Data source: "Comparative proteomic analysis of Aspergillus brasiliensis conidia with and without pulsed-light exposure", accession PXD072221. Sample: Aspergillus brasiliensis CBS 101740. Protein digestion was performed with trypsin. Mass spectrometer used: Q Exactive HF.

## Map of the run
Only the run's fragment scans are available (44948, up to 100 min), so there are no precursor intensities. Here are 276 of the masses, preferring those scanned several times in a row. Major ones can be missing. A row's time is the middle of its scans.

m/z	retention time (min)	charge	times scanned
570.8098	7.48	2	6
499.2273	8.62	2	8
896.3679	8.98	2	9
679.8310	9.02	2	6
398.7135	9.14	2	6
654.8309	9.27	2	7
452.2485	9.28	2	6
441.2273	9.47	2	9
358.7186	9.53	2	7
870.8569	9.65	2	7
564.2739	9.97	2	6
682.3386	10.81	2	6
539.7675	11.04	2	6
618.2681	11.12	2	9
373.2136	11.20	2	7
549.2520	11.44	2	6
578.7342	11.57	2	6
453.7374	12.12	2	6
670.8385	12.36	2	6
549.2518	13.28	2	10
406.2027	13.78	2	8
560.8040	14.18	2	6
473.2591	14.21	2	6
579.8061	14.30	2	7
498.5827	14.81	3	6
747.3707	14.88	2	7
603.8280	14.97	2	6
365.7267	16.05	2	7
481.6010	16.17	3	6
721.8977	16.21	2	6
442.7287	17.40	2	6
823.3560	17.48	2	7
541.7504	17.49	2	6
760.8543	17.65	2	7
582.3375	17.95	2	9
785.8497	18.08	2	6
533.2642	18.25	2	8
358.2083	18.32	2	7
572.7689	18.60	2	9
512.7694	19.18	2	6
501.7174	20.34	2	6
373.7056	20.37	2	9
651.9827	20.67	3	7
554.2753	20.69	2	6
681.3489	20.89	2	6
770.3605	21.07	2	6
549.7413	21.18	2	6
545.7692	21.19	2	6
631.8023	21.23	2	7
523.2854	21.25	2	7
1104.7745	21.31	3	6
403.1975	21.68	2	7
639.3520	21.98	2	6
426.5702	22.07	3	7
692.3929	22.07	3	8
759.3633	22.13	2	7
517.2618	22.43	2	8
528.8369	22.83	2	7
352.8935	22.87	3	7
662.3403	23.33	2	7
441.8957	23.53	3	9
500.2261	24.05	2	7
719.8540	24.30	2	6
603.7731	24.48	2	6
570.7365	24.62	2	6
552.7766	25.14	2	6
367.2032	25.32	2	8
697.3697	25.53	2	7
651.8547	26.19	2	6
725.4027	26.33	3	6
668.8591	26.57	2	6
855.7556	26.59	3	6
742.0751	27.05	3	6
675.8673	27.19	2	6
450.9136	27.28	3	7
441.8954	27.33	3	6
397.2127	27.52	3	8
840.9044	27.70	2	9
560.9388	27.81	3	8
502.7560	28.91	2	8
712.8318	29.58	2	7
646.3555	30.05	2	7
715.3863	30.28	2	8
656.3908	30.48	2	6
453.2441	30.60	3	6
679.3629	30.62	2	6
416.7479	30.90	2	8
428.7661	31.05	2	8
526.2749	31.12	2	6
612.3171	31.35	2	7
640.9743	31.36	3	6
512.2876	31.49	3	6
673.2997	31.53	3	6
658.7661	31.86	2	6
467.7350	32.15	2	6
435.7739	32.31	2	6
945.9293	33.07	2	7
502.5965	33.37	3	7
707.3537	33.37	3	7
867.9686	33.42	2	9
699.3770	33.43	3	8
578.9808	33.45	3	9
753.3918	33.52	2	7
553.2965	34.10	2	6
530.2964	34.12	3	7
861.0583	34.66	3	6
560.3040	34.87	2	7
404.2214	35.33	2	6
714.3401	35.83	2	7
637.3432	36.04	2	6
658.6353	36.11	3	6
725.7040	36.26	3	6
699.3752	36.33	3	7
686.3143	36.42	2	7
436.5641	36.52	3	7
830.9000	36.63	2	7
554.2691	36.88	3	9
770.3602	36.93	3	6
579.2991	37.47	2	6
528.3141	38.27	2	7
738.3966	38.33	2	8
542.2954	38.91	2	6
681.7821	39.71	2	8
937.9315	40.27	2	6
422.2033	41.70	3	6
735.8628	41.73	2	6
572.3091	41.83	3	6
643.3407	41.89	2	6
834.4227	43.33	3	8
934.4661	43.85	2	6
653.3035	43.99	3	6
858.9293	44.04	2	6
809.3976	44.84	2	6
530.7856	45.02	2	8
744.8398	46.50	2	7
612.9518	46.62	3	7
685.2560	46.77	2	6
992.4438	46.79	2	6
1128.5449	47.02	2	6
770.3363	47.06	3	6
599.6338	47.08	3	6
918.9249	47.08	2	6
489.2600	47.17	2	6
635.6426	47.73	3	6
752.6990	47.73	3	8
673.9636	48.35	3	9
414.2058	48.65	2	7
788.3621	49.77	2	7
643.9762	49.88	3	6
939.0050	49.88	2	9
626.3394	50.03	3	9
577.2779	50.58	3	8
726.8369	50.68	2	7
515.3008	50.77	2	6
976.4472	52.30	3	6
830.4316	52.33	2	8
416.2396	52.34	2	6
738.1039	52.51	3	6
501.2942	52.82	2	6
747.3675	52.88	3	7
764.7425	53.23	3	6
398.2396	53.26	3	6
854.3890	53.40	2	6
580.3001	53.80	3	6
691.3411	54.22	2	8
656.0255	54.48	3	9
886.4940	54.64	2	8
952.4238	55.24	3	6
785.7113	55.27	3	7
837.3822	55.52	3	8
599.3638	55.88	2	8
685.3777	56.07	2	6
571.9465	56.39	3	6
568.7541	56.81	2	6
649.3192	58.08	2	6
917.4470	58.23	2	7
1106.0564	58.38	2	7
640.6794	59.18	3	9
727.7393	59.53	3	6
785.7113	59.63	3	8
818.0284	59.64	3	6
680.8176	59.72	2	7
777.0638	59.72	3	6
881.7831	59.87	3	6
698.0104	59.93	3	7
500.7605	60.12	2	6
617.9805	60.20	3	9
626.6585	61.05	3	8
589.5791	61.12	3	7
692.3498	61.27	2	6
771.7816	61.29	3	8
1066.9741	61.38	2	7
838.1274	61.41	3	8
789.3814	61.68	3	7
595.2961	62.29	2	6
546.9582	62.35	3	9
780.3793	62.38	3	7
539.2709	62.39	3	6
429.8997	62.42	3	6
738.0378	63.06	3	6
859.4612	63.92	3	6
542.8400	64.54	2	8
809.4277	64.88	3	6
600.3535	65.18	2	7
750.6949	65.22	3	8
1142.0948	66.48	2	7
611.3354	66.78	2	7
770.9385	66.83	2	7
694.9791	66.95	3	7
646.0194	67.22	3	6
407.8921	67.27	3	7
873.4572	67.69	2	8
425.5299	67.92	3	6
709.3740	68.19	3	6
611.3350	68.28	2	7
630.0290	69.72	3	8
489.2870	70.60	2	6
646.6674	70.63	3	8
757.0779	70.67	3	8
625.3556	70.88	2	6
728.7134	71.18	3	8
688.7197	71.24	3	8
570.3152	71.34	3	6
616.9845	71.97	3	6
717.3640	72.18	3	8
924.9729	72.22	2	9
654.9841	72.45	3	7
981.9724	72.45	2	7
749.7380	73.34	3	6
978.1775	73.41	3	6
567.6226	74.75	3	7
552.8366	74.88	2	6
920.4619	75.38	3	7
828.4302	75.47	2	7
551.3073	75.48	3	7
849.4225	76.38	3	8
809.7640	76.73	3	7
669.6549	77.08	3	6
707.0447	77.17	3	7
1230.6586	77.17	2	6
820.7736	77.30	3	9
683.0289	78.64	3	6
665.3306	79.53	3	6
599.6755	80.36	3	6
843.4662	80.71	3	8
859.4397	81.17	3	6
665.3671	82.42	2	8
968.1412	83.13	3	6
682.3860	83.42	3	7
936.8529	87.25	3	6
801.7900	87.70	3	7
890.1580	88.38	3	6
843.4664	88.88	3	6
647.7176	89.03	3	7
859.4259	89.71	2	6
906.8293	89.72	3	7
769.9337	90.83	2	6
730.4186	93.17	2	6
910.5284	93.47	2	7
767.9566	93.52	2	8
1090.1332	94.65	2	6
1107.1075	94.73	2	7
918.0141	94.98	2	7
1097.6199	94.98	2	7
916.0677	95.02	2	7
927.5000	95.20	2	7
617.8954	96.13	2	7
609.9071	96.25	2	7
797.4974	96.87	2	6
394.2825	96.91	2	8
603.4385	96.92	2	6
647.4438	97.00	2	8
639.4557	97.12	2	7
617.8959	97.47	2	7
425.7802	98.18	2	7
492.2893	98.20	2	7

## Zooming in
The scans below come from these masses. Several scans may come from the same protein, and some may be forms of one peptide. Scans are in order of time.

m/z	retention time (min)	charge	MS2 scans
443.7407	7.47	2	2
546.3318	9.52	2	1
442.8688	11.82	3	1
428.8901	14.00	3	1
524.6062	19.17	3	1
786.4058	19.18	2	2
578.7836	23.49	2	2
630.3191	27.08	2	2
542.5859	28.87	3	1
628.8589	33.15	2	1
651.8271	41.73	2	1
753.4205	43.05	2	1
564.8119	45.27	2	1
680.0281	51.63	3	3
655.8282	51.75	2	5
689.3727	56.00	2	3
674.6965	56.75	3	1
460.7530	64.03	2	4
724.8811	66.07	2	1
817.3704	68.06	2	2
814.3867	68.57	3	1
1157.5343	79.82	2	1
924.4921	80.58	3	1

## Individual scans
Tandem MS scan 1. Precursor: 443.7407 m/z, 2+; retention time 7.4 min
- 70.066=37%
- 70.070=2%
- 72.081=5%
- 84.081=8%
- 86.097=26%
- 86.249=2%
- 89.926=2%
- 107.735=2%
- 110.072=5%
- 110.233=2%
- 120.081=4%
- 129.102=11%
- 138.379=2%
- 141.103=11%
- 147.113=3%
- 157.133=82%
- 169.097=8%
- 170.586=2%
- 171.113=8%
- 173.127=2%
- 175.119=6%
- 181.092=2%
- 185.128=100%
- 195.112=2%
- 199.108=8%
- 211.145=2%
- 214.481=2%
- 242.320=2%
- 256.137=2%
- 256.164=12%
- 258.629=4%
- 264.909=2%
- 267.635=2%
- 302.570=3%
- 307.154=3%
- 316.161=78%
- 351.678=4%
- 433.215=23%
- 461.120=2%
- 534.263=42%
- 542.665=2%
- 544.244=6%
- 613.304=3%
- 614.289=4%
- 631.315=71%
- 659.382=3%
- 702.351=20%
Peaks accounted for:
175.119 → y1 +R
433.215 → y4 +GNS
534.263 → y5 +T
267.635 → y5²⁺
631.315 → y6 +P
316.161 → y6²⁺
702.351 → y7 +A
351.678 → y7²⁺
185.128 → b2 +AL
256.164 → b3 +A
258.629 → y5-H2O²⁺
613.304 → y6-H2O
614.289 → y6-NH3
307.154 → y6-H2O²⁺
157.133 → a2
141.103 → internal AP-CO
169.097 → internal AP
171.113 → internal PT-CO
199.108 → internal PT
70.066 → imm. P
86.097 → imm. L/I
Proposed peptide: ALAPTGNSR
Probability correct: 99%

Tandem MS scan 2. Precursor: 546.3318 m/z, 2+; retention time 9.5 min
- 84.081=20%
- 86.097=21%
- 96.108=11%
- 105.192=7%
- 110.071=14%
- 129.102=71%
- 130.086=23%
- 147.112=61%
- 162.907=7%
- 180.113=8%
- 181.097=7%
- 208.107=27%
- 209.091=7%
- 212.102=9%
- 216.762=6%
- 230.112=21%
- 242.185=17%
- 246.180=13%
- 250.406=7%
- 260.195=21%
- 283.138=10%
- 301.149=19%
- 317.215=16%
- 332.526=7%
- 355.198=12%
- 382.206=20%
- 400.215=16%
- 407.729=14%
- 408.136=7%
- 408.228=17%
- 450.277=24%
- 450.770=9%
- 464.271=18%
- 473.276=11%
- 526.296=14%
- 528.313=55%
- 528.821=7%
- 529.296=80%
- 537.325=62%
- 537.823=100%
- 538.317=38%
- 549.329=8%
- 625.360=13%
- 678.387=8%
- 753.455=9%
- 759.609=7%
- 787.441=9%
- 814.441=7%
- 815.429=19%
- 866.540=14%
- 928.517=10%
Peaks accounted for:
147.112 → y1 +K
260.195 → y2 +L
526.296 → y4 +EH
625.360 → y5 +V
753.455 → y6 +K
866.540 → y7 +L
473.276 → b8²⁺
129.102 → y1-H2O
130.086 → y1-NH3
242.185 → y2-H2O
208.107 → b2-H2O
209.091 → b2-NH3
815.429 → b7-NH3
407.729 → b7-H2O²⁺
928.517 → b8-NH3
464.271 → b8-H2O²⁺
537.325 → p-H2O²⁺
84.081 → imm. K-NH3
86.097 → imm. L/I
110.071 → imm. H
Proposed peptide: QPLKVEHLK
Probability correct: 99%

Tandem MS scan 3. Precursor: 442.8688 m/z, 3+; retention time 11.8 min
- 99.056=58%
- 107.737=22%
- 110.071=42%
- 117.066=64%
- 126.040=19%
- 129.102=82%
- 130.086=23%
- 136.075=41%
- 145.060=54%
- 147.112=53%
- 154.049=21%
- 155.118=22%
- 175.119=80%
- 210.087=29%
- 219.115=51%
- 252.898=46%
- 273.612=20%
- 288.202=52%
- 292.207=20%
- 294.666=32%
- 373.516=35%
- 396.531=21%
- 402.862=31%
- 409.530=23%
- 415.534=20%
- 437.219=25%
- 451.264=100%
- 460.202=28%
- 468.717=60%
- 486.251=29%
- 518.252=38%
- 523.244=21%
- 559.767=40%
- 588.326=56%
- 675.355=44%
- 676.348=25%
Peaks accounted for:
175.119 → y1 +R
288.202 → y2 +L
451.264 → y3 +Y
588.326 → y4 +H
294.666 → y4²⁺
675.355 → y5 +S
468.717 → y7²⁺ +NM[+15.9949]
518.252 → y8²⁺ +V
145.060 → b2 +GS
460.202 → y7-NH3²⁺
486.251 → y8-CH4SO²⁺
117.066 → a2
110.071 → imm. H
136.075 → imm. Y
Proposed peptide: GSM[+15.9949]VNM[+15.9949]SHYLR
Probability correct: 99%

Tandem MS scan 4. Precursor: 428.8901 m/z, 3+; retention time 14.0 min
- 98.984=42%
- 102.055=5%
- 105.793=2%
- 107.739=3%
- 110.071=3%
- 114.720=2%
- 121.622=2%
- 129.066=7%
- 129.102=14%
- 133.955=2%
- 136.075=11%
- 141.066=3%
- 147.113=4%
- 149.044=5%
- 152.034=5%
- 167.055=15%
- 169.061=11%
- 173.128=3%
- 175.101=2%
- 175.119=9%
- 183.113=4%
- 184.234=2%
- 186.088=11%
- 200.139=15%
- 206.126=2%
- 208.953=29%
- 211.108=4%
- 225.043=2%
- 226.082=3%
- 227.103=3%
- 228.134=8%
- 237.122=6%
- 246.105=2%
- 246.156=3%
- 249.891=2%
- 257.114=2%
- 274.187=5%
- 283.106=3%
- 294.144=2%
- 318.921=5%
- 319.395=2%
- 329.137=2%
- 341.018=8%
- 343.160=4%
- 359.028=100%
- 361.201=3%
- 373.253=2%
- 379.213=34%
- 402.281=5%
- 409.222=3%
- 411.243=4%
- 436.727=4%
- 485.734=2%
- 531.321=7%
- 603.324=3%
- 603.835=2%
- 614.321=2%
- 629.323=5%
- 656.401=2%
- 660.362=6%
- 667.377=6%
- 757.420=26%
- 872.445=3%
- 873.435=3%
Peaks accounted for:
147.113 → y1 +K
402.281 → y3 +VR
531.321 → y4 +E
660.362 → y5 +E
757.420 → y6 +P
379.213 → y6²⁺
872.445 → y7 +D
436.727 → y7²⁺
614.321 → y10²⁺ +QNL
186.088 → b2 +GQ
129.102 → y1-H2O
169.061 → b2-NH3
283.106 → b3-NH3
343.160 → internal NLD
102.055 → imm. E
Proposed peptide: GQNLDPEEVRK
Probability correct: 99%

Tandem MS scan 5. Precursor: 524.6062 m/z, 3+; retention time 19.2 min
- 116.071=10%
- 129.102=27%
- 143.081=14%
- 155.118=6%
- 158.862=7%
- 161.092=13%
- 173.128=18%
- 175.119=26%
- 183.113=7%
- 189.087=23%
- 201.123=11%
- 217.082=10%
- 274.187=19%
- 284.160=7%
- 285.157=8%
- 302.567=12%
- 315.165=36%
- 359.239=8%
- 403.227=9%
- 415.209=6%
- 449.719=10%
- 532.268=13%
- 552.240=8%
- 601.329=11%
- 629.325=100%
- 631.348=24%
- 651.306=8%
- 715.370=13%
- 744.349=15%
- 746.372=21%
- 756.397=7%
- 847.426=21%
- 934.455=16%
Peaks accounted for:
175.119 → y1 +R
274.187 → y2 +V
403.227 → y3 +E
532.268 → y4 +E
629.325 → y5 +P
315.165 → y5²⁺
744.349 → y6 +D
189.087 → b2 +ST
601.329 → b6
715.370 → b7 +N
161.092 → a2
173.128 → internal TV-CO
183.113 → internal TV-H2O
201.123 → internal TV
Proposed peptide: STVKGQNLDPEEVR
Probability correct: 99%

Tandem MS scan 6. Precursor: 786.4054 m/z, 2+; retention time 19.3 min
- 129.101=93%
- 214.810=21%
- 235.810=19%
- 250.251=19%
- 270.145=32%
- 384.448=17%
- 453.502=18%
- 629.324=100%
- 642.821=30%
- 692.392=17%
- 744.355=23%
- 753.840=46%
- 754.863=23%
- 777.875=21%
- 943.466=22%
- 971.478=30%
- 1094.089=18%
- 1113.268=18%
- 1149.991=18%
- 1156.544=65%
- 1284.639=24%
Peaks accounted for:
629.324 → y5
744.355 → y6 +D
971.478 → y8 +NL
1156.544 → y10 +GQ
1284.639 → y11 +K
642.821 → y11²⁺
943.466 → b9
270.145 → b3-H2O
777.875 → p-NH3²⁺
Proposed peptide: STVKGQNLDPEEVR
Probability correct: 90%

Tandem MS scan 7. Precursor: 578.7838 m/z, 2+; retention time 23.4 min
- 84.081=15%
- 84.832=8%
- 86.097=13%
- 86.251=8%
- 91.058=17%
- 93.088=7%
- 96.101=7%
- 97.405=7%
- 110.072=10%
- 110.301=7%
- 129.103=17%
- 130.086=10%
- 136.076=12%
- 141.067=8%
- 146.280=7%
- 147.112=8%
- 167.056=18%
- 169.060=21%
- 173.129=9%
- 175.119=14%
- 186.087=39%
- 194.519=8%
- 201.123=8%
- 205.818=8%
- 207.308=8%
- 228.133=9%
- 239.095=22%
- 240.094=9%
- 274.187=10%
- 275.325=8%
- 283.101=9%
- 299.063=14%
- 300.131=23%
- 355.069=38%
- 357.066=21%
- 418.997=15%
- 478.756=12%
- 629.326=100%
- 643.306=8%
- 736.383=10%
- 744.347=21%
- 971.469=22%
Compared with scan 4, this peptide measures about 128.10 Da lighter. The peaks in common include scan 4's b2. Moved by the same mass: that scan's y3 to 274.187 (y2 here), y6 to 629.326 (y5 here), y7 to 744.347 (y6 here).
Peaks accounted for:
175.119 → y1 +R
274.187 → y2 +V
629.326 → y5 +PEE
744.347 → y6 +D
971.469 → y8 +NL
186.087 → b2 +GQ
300.131 → b3 +N
169.060 → b2-NH3
283.101 → b3-NH3
228.133 → internal NL
86.097 → imm. L/I
Proposed peptide: GQNLDPEEVR
Probability correct: 99%

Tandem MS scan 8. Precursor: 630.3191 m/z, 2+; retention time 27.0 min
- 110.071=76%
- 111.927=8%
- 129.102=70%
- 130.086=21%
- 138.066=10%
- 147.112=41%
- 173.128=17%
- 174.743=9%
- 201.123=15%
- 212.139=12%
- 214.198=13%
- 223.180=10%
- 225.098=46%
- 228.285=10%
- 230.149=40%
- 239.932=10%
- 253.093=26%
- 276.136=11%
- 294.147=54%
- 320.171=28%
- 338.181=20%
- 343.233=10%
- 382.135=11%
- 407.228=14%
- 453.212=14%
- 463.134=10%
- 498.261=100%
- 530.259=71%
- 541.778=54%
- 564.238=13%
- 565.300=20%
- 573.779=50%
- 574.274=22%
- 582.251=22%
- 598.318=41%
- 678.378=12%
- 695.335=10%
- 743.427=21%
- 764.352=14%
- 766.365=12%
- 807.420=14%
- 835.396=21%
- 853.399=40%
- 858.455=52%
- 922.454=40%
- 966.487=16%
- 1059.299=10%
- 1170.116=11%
Peaks accounted for:
147.112 → y1 +K
294.147 → y2 +M[+15.9949]
407.228 → y3 +L
565.300 → y5 +SA
678.378 → y6 +L
807.420 → y7 +E
922.454 → y8 +D
530.259 → y9²⁺ +H
573.779 → y10²⁺ +S
201.123 → b2 +IS
338.181 → b3 +H
453.212 → b4 +D
582.251 → b5 +E
695.335 → b6 +L
853.399 → b8 +SA
966.487 → b9 +L
129.102 → y1-H2O
130.086 → y1-NH3
230.149 → y2-CH4SO
276.136 → y2-H2O
343.233 → y3-CH4SO
743.427 → y7-CH4SO
858.455 → y8-CH4SO
498.261 → y9-CH4SO²⁺
541.778 → y10-CH4SO²⁺
320.171 → b3-H2O
564.238 → b5-H2O
764.352 → b7-H2O
835.396 → b8-H2O
173.128 → a2
598.318 → p-CH4SO²⁺
225.098 → internal SH
253.093 → internal HD
382.135 → internal HDE
110.071 → imm. H
Proposed peptide: ISHDELSALM[+15.9949]K
Probability correct: 99%

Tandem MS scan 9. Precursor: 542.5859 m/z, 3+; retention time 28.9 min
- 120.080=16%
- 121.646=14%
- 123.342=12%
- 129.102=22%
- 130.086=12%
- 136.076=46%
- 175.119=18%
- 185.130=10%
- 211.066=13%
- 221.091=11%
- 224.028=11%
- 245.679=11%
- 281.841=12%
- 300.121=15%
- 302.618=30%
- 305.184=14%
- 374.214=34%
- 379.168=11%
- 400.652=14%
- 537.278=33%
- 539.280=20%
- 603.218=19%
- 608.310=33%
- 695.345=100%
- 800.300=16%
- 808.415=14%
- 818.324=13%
Peaks accounted for:
175.119 → y1 +R
374.214 → y4 +GAA
537.278 → y5 +Y
608.310 → y6 +A
695.345 → y7 +S
808.415 → y8 +I
300.121 → b3 +PSD
603.218 → b6 +STD
818.324 → b8 +QS
800.300 → b8-H2O
221.091 → internal YG
136.076 → imm. Y
Proposed peptide: PSDSTDQSISAYGAAR
Probability correct: 99%

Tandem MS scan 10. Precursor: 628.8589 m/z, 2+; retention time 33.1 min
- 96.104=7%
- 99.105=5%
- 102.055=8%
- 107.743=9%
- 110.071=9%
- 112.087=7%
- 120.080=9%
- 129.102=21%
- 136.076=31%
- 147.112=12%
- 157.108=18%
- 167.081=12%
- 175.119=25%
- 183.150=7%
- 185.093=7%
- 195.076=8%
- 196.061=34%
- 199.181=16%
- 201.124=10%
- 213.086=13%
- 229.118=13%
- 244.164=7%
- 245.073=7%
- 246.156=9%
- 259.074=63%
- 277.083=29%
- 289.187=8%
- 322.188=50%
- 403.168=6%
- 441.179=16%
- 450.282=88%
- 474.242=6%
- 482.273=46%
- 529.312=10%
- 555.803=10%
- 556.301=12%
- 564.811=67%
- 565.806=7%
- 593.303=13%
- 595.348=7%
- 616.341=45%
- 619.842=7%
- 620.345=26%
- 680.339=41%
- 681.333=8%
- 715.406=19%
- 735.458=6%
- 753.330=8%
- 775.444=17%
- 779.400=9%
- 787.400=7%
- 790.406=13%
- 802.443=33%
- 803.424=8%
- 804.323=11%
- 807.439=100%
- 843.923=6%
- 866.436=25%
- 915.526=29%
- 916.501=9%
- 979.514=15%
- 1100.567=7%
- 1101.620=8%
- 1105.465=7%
Peaks accounted for:
147.112 → y1 +K
450.282 → y3 +FR
775.444 → y6 +LPD
482.273 → b4
595.348 → b5 +L
807.439 → b7 +PD
555.803 → b9²⁺ +FR
129.102 → y1-H2O
790.406 → b7-NH3
619.842 → p-H2O²⁺
620.345 → p-NH3²⁺
112.087 → imm. R-NH3
120.080 → imm. F
556.301 → b9²⁺ 13C
Proposed peptide: RPLDLPDFRK
Probability correct: 90%

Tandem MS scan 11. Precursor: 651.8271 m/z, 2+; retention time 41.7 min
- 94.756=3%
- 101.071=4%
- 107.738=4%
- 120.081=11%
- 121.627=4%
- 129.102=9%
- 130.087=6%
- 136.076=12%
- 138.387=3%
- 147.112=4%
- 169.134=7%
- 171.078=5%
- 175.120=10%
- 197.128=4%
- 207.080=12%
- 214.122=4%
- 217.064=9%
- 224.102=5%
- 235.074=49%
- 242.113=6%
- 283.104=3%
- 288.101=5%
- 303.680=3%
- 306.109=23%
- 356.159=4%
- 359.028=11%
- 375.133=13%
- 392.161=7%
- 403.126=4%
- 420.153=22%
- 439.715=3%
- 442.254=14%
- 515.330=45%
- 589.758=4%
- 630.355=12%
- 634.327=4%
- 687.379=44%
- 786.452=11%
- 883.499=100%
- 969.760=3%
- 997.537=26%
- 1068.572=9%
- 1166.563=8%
Peaks accounted for:
175.120 → y1 +R
515.330 → y5
630.355 → y6 +N[+0.9840]
687.379 → y7 +G
786.452 → y8 +V
883.499 → y9 +P
442.254 → y9²⁺
997.537 → y10 +N
1068.572 → y11 +A
235.074 → b2 +M[+15.9949]S
306.109 → b3 +A
420.153 → b4 +N
171.078 → b2-CH4SO
217.064 → b2-H2O
242.113 → b3-CH4SO
288.101 → b3-H2O
356.159 → b4-CH4SO
403.126 → b4-NH3
207.080 → a2
392.161 → a4
169.134 → internal PV-CO
197.128 → internal PV
Proposed peptide: M[+15.9949]SANPVGN[+0.9840]GGLLR
Probability correct: 99%

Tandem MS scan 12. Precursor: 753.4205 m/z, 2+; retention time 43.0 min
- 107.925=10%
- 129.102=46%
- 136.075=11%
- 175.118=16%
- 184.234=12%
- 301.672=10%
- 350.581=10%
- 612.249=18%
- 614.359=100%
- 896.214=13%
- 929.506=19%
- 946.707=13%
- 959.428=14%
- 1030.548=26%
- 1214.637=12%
Peaks accounted for:
175.118 → y1 +R
614.359 → y6
929.506 → y9 +SID
1030.548 → y10 +T
136.075 → imm. Y
Proposed peptide: KYALTSIDPGATIR
Probability correct: 90%

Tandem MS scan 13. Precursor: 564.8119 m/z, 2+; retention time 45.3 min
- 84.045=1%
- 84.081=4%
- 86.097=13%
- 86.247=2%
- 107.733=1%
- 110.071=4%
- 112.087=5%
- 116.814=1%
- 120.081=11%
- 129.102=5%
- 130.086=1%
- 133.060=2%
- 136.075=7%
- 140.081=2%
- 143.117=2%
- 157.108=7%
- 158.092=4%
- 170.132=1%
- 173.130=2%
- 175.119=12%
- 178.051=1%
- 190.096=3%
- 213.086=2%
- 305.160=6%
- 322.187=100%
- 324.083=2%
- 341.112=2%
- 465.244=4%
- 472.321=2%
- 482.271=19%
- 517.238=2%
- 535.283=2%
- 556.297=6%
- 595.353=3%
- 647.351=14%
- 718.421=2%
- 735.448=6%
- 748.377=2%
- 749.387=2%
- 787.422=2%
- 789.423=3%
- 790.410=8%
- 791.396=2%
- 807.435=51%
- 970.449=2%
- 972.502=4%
Compared with scan 10, the neutral mass is about 128.09 Da lighter. Shared peaks include scan 10's b4, b5 and b7. Moved by the same mass: scan 10's y3 to 322.187 (y2 here), y6 to 647.351 (y5 here).
Peaks accounted for:
175.119 → y1 +R
322.187 → y2 +F
647.351 → y5 +LPD
972.502 → y8 +PLD
482.271 → b4
595.353 → b5 +L
807.435 → b7 +PD
157.108 → y1-H2O
158.092 → y1-NH3
305.160 → y2-NH3
517.238 → y4-NH3
465.244 → b4-NH3
789.423 → b7-H2O
790.410 → b7-NH3
556.297 → p-NH3²⁺
213.086 → internal PD
86.097 → imm. L/I
112.087 → imm. R-NH3
120.081 → imm. F
Proposed peptide: RPLDLPDFR
Probability correct: 99%

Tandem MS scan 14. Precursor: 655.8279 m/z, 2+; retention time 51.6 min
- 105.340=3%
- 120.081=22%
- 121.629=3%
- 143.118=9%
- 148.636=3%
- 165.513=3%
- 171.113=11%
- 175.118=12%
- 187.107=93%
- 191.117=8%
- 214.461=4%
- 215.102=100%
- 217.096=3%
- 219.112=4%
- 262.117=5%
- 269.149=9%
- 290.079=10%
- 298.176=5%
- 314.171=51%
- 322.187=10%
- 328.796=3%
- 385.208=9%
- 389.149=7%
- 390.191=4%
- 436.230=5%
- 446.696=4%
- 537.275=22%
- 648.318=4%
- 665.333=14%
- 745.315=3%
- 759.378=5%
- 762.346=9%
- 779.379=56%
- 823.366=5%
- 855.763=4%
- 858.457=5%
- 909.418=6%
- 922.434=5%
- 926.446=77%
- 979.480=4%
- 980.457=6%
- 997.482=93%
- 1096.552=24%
Peaks accounted for:
175.118 → y1 +R
322.187 → y2 +F
436.230 → y3 +N
537.275 → y4 +T
665.333 → y5 +Q
779.379 → y6 +N
390.191 → y6²⁺
926.446 → y7 +F
997.482 → y8 +A
1096.552 → y9 +V
215.102 → b2 +DV
314.171 → b3 +V
385.208 → b4 +A
762.346 → y6-NH3
909.418 → y7-NH3
979.480 → y8-H2O
980.457 → y8-NH3
187.107 → a2
143.118 → internal VA-CO
171.113 → internal VA
191.117 → internal AF-CO
219.112 → internal AF
262.117 → internal FN
120.081 → imm. F
Proposed peptide: DVVAFNQTNFR
Probability correct: 99%

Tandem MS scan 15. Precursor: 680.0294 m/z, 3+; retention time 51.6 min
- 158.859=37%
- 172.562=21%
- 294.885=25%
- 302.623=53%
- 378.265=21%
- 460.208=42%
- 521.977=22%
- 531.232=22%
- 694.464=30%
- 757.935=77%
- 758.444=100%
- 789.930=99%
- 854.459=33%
Peaks accounted for:
758.444 → y6
789.930 → y12²⁺
854.459 → y13²⁺ +E
460.208 → b4
694.464 → y6-CH4SO
Proposed peptide: DSKEPFRPHWPM[+15.9949]IILR
Probability correct: 60%

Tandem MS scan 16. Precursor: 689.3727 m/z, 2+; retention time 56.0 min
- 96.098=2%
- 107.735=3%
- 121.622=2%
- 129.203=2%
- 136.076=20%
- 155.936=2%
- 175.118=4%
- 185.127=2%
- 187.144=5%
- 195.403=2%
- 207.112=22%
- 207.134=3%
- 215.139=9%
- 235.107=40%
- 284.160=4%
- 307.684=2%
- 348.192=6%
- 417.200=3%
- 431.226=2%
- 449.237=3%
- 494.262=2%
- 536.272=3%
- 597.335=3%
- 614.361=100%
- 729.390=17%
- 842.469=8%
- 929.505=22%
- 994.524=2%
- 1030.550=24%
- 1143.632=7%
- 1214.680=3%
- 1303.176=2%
Relative to scan 12, this peptide measures about 128.10 Da lighter. The peaks in common include that scan's y1, y6, y9 and y10.
Peaks accounted for:
175.118 → y1 +R
614.361 → y6
307.684 → y6²⁺
729.390 → y7 +D
842.469 → y8 +I
929.505 → y9 +S
1030.550 → y10 +T
1143.632 → y11 +L
1214.680 → y12 +A
235.107 → b2 +YA
348.192 → b3 +L
449.237 → b4 +T
536.272 → b5 +S
597.335 → y6-NH3
431.226 → b4-H2O
207.112 → a2
185.127 → internal AL
187.144 → internal LT-CO
215.139 → internal LT
417.200 → internal TSID
136.076 → imm. Y
Proposed peptide: YALTSIDPGATIR
Probability correct: 99%

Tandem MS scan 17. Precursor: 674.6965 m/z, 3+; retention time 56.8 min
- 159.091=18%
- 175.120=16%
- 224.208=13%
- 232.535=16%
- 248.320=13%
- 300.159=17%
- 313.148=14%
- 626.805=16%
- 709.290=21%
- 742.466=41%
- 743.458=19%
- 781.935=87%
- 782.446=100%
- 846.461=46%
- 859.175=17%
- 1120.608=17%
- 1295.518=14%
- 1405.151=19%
Peaks accounted for:
175.120 → y1 +R
742.466 → y6
781.935 → y12²⁺
846.461 → y13²⁺ +E
313.148 → b3-H2O
159.091 → imm. W
Proposed peptide: DSKEPFRPHWPMIILR
Probability correct: 90%

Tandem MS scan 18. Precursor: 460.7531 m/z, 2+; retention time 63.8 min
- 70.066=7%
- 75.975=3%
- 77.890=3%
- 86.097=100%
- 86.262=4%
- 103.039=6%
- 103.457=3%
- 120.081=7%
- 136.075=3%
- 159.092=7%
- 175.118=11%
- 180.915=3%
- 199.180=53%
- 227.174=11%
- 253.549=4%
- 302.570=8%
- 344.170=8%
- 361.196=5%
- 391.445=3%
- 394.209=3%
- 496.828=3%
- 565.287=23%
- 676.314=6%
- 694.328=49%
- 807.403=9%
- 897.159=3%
Peaks accounted for:
175.118 → y1 +R
361.196 → y2 +W
565.287 → y4 +GF
694.328 → y5 +E
807.403 → y6 +L
227.174 → b2 +LL
344.170 → y2-NH3
676.314 → y5-H2O
199.180 → a2
86.097 → imm. L/I
120.081 → imm. F
159.092 → imm. W
Proposed peptide: LLEGFWR
Probability correct: 99%

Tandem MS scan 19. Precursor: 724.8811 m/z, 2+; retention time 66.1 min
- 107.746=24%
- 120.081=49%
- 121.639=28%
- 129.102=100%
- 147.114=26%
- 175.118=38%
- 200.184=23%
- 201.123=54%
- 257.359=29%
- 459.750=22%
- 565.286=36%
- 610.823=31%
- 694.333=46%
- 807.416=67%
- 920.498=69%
Relative to scan 18, this peptide measures about 528.26 Da heavier. Shared peaks include scan 18's y1, y4, y5 and y6.
Peaks accounted for:
175.118 → y1 +R
565.286 → y4 +GFW
694.333 → y5 +E
807.416 → y6 +L
920.498 → y7 +L
610.823 → y10²⁺ +DGK
201.123 → a2
120.081 → imm. F
Proposed peptide: EVDGKLLEGFWR
Probability correct: 99%

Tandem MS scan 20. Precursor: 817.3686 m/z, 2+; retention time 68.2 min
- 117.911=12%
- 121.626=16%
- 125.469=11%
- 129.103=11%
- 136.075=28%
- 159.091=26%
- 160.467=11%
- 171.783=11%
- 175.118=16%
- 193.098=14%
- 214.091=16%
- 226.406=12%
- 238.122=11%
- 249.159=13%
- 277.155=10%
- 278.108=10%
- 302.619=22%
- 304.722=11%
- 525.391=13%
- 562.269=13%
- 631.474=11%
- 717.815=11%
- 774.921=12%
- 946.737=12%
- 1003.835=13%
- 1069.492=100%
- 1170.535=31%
Peaks accounted for:
175.118 → y1 +R
1069.492 → y9
1170.535 → y10 +T
278.108 → b3 +GYG
193.098 → a2
136.075 → imm. Y
159.091 → imm. W
Proposed peptide: GYGWTPYFVEGSDR
Probability correct: 90%

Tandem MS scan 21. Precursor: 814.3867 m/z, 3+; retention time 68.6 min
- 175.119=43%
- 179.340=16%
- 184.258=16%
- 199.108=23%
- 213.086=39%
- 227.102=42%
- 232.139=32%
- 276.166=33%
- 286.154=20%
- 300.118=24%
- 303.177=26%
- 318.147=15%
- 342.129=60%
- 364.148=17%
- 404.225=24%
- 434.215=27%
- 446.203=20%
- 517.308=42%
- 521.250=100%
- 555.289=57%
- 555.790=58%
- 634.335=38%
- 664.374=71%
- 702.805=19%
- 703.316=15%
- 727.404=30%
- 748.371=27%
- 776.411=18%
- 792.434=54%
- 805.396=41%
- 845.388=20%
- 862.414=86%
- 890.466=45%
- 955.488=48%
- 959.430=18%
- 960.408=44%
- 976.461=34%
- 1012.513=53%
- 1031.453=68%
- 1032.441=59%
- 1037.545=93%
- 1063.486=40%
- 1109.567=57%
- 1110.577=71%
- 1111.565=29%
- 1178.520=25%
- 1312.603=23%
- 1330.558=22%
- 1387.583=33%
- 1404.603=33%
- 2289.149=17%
Peaks accounted for:
175.119 → y1 +R
232.139 → y2 +G
303.177 → y3 +A
434.215 → y4 +M
521.250 → y5 +S
634.335 → y6 +L
748.371 → y7 +N
805.396 → y8 +G
862.414 → y9 +G
976.461 → y10 +N
1063.486 → y11 +S
1178.520 → y12 +D
1404.603 → y14 +PE
702.805 → y14²⁺
727.404 → b6
890.466 → b7 +Y
1037.545 → b8 +F
286.154 → y3-NH3
845.388 → y9-NH3
959.430 → y10-NH3
1387.583 → y14-NH3
199.108 → internal PE-CO
227.102 → internal PE
342.129 → internal PED
364.148 → internal AEY
446.203 → internal NLSM
Proposed peptide: KVWLAEYFPEDSNGGNLSMAGR
Probability correct: 99%

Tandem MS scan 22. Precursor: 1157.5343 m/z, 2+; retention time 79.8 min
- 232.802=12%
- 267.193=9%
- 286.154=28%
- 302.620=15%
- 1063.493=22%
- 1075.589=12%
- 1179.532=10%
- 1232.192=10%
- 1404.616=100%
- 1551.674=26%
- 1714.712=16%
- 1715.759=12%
Peaks accounted for:
1063.493 → y11
1404.616 → y14 +PED
1551.674 → y15 +F
286.154 → b2 +VW
Proposed peptide: VWLAEYFPEDSNGGNLSMAGR picked at isotope +1
Probability correct: 60%

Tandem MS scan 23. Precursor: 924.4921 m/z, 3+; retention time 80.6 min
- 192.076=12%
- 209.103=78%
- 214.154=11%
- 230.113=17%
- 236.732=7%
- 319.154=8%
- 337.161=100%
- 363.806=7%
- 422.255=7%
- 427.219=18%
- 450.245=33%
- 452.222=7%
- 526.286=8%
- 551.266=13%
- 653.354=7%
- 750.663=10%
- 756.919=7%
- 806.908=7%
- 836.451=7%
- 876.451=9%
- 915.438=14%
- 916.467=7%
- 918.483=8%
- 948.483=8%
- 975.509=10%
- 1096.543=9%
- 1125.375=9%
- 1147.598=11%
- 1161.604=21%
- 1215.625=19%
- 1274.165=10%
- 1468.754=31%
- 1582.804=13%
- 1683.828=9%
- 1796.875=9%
Peaks accounted for:
551.266 → y4
1147.598 → y9
1468.754 → y12 +PSH
1582.804 → y13 +N
1683.828 → y14 +T
948.483 → y16²⁺ +VL
1161.604 → y20²⁺
209.103 → b2 +AH
337.161 → b3 +Q
450.245 → b4 +I
876.451 → b8
975.509 → b9 +V
319.154 → b3-H2O
918.483 → p-H2O³⁺
427.219 → internal PITD
526.286 → internal PITDV
Proposed peptide: AHQIPITDVLTNPSHLQLLESWMK
Probability correct: 90%

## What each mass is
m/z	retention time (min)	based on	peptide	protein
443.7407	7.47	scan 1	ALAPTGNSR	Xylulose 5-phosphate/Fructose 6-phosphate phosphoketolase N-terminal domain-containing protein (A0A1L9U589)
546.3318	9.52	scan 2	QPLKVEHLK	Xylulose 5-phosphate/Fructose 6-phosphate phosphoketolase N-terminal domain-containing protein (A0A1L9U589)
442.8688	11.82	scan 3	GSM[+15.9949]VNM[+15.9949]SHYLR	Xylulose 5-phosphate/Fructose 6-phosphate phosphoketolase N-terminal domain-containing protein (A0A1L9U589)
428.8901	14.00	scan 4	GQNLDPEEVRK	Xylulose 5-phosphate/Fructose 6-phosphate phosphoketolase N-terminal domain-containing protein (A0A1L9U589)
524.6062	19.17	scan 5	STVKGQNLDPEEVR	Xylulose 5-phosphate/Fructose 6-phosphate phosphoketolase N-terminal domain-containing protein (A0A1L9U589)
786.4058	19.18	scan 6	STVKGQNLDPEEVR	Xylulose 5-phosphate/Fructose 6-phosphate phosphoketolase N-terminal domain-containing protein (A0A1L9U589)
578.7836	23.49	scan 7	GQNLDPEEVR	Xylulose 5-phosphate/Fructose 6-phosphate phosphoketolase N-terminal domain-containing protein (A0A1L9U589)
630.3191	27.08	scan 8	ISHDELSALM[+15.9949]K	Xylulose 5-phosphate/Fructose 6-phosphate phosphoketolase N-terminal domain-containing protein (A0A1L9U589)
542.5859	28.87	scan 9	PSDSTDQSISAYGAAR	Xylulose 5-phosphate/Fructose 6-phosphate phosphoketolase N-terminal domain-containing protein (A0A1L9U589)
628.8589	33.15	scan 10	RPLDLPDFRK	Xylulose 5-phosphate/Fructose 6-phosphate phosphoketolase N-terminal domain-containing protein (A0A1L9U589)
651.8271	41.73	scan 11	M[+15.9949]SANPVGN[+0.9840]GGLLR	Xylulose 5-phosphate/Fructose 6-phosphate phosphoketolase N-terminal domain-containing protein (A0A1L9U589)
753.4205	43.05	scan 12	KYALTSIDPGATIR	Xylulose 5-phosphate/Fructose 6-phosphate phosphoketolase N-terminal domain-containing protein (A0A1L9U589)
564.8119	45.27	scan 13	RPLDLPDFR	Xylulose 5-phosphate/Fructose 6-phosphate phosphoketolase N-terminal domain-containing protein (A0A1L9U589)
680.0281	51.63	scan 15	DSKEPFRPHWPM[+15.9949]IILR (uncertain)	Xylulose 5-phosphate/Fructose 6-phosphate phosphoketolase N-terminal domain-containing protein (A0A1L9U589), if the peptide is right
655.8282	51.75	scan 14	DVVAFNQTNFR	Xylulose 5-phosphate/Fructose 6-phosphate phosphoketolase N-terminal domain-containing protein (A0A1L9U589)
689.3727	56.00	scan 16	YALTSIDPGATIR	Xylulose 5-phosphate/Fructose 6-phosphate phosphoketolase N-terminal domain-containing protein (A0A1L9U589)
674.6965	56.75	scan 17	DSKEPFRPHWPMIILR	Xylulose 5-phosphate/Fructose 6-phosphate phosphoketolase N-terminal domain-containing protein (A0A1L9U589)
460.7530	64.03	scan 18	LLEGFWR	Xylulose 5-phosphate/Fructose 6-phosphate phosphoketolase N-terminal domain-containing protein (A0A1L9U589)
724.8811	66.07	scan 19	EVDGKLLEGFWR	Xylulose 5-phosphate/Fructose 6-phosphate phosphoketolase N-terminal domain-containing protein (A0A1L9U589)
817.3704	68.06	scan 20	GYGWTPYFVEGSDR	Xylulose 5-phosphate/Fructose 6-phosphate phosphoketolase N-terminal domain-containing protein (A0A1L9U589)
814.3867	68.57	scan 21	KVWLAEYFPEDSNGGNLSMAGR	Xylulose 5-phosphate/Fructose 6-phosphate phosphoketolase N-terminal domain-containing protein (A0A1L9U589)
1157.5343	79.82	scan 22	VWLAEYFPEDSNGGNLSMAGR picked at isotope +1 (uncertain)	Xylulose 5-phosphate/Fructose 6-phosphate phosphoketolase N-terminal domain-containing protein (A0A1L9U589), if the peptide is right
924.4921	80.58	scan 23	AHQIPITDVLTNPSHLQLLESWMK	Xylulose 5-phosphate/Fructose 6-phosphate phosphoketolase N-terminal domain-containing protein (A0A1L9U589)

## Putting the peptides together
- Scans 1, 2, 3, 4, 5, 6, 7, 8, 9, 10, 11, 12, 13, 14, 16, 17, 18, 19, 20, 21 and 23: 20 peptides of Xylulose 5-phosphate/Fructose 6-phosphate phosphoketolase N-terminal domain-containing protein (ASPBRDRAFT_137379, A0A1L9U589). These scans cover residues 2-32, 58-66, 236-260, 287-302, 312-347, 367-433 and 454-475 of its 815 residues. Scans 15 and 22 may belong here too.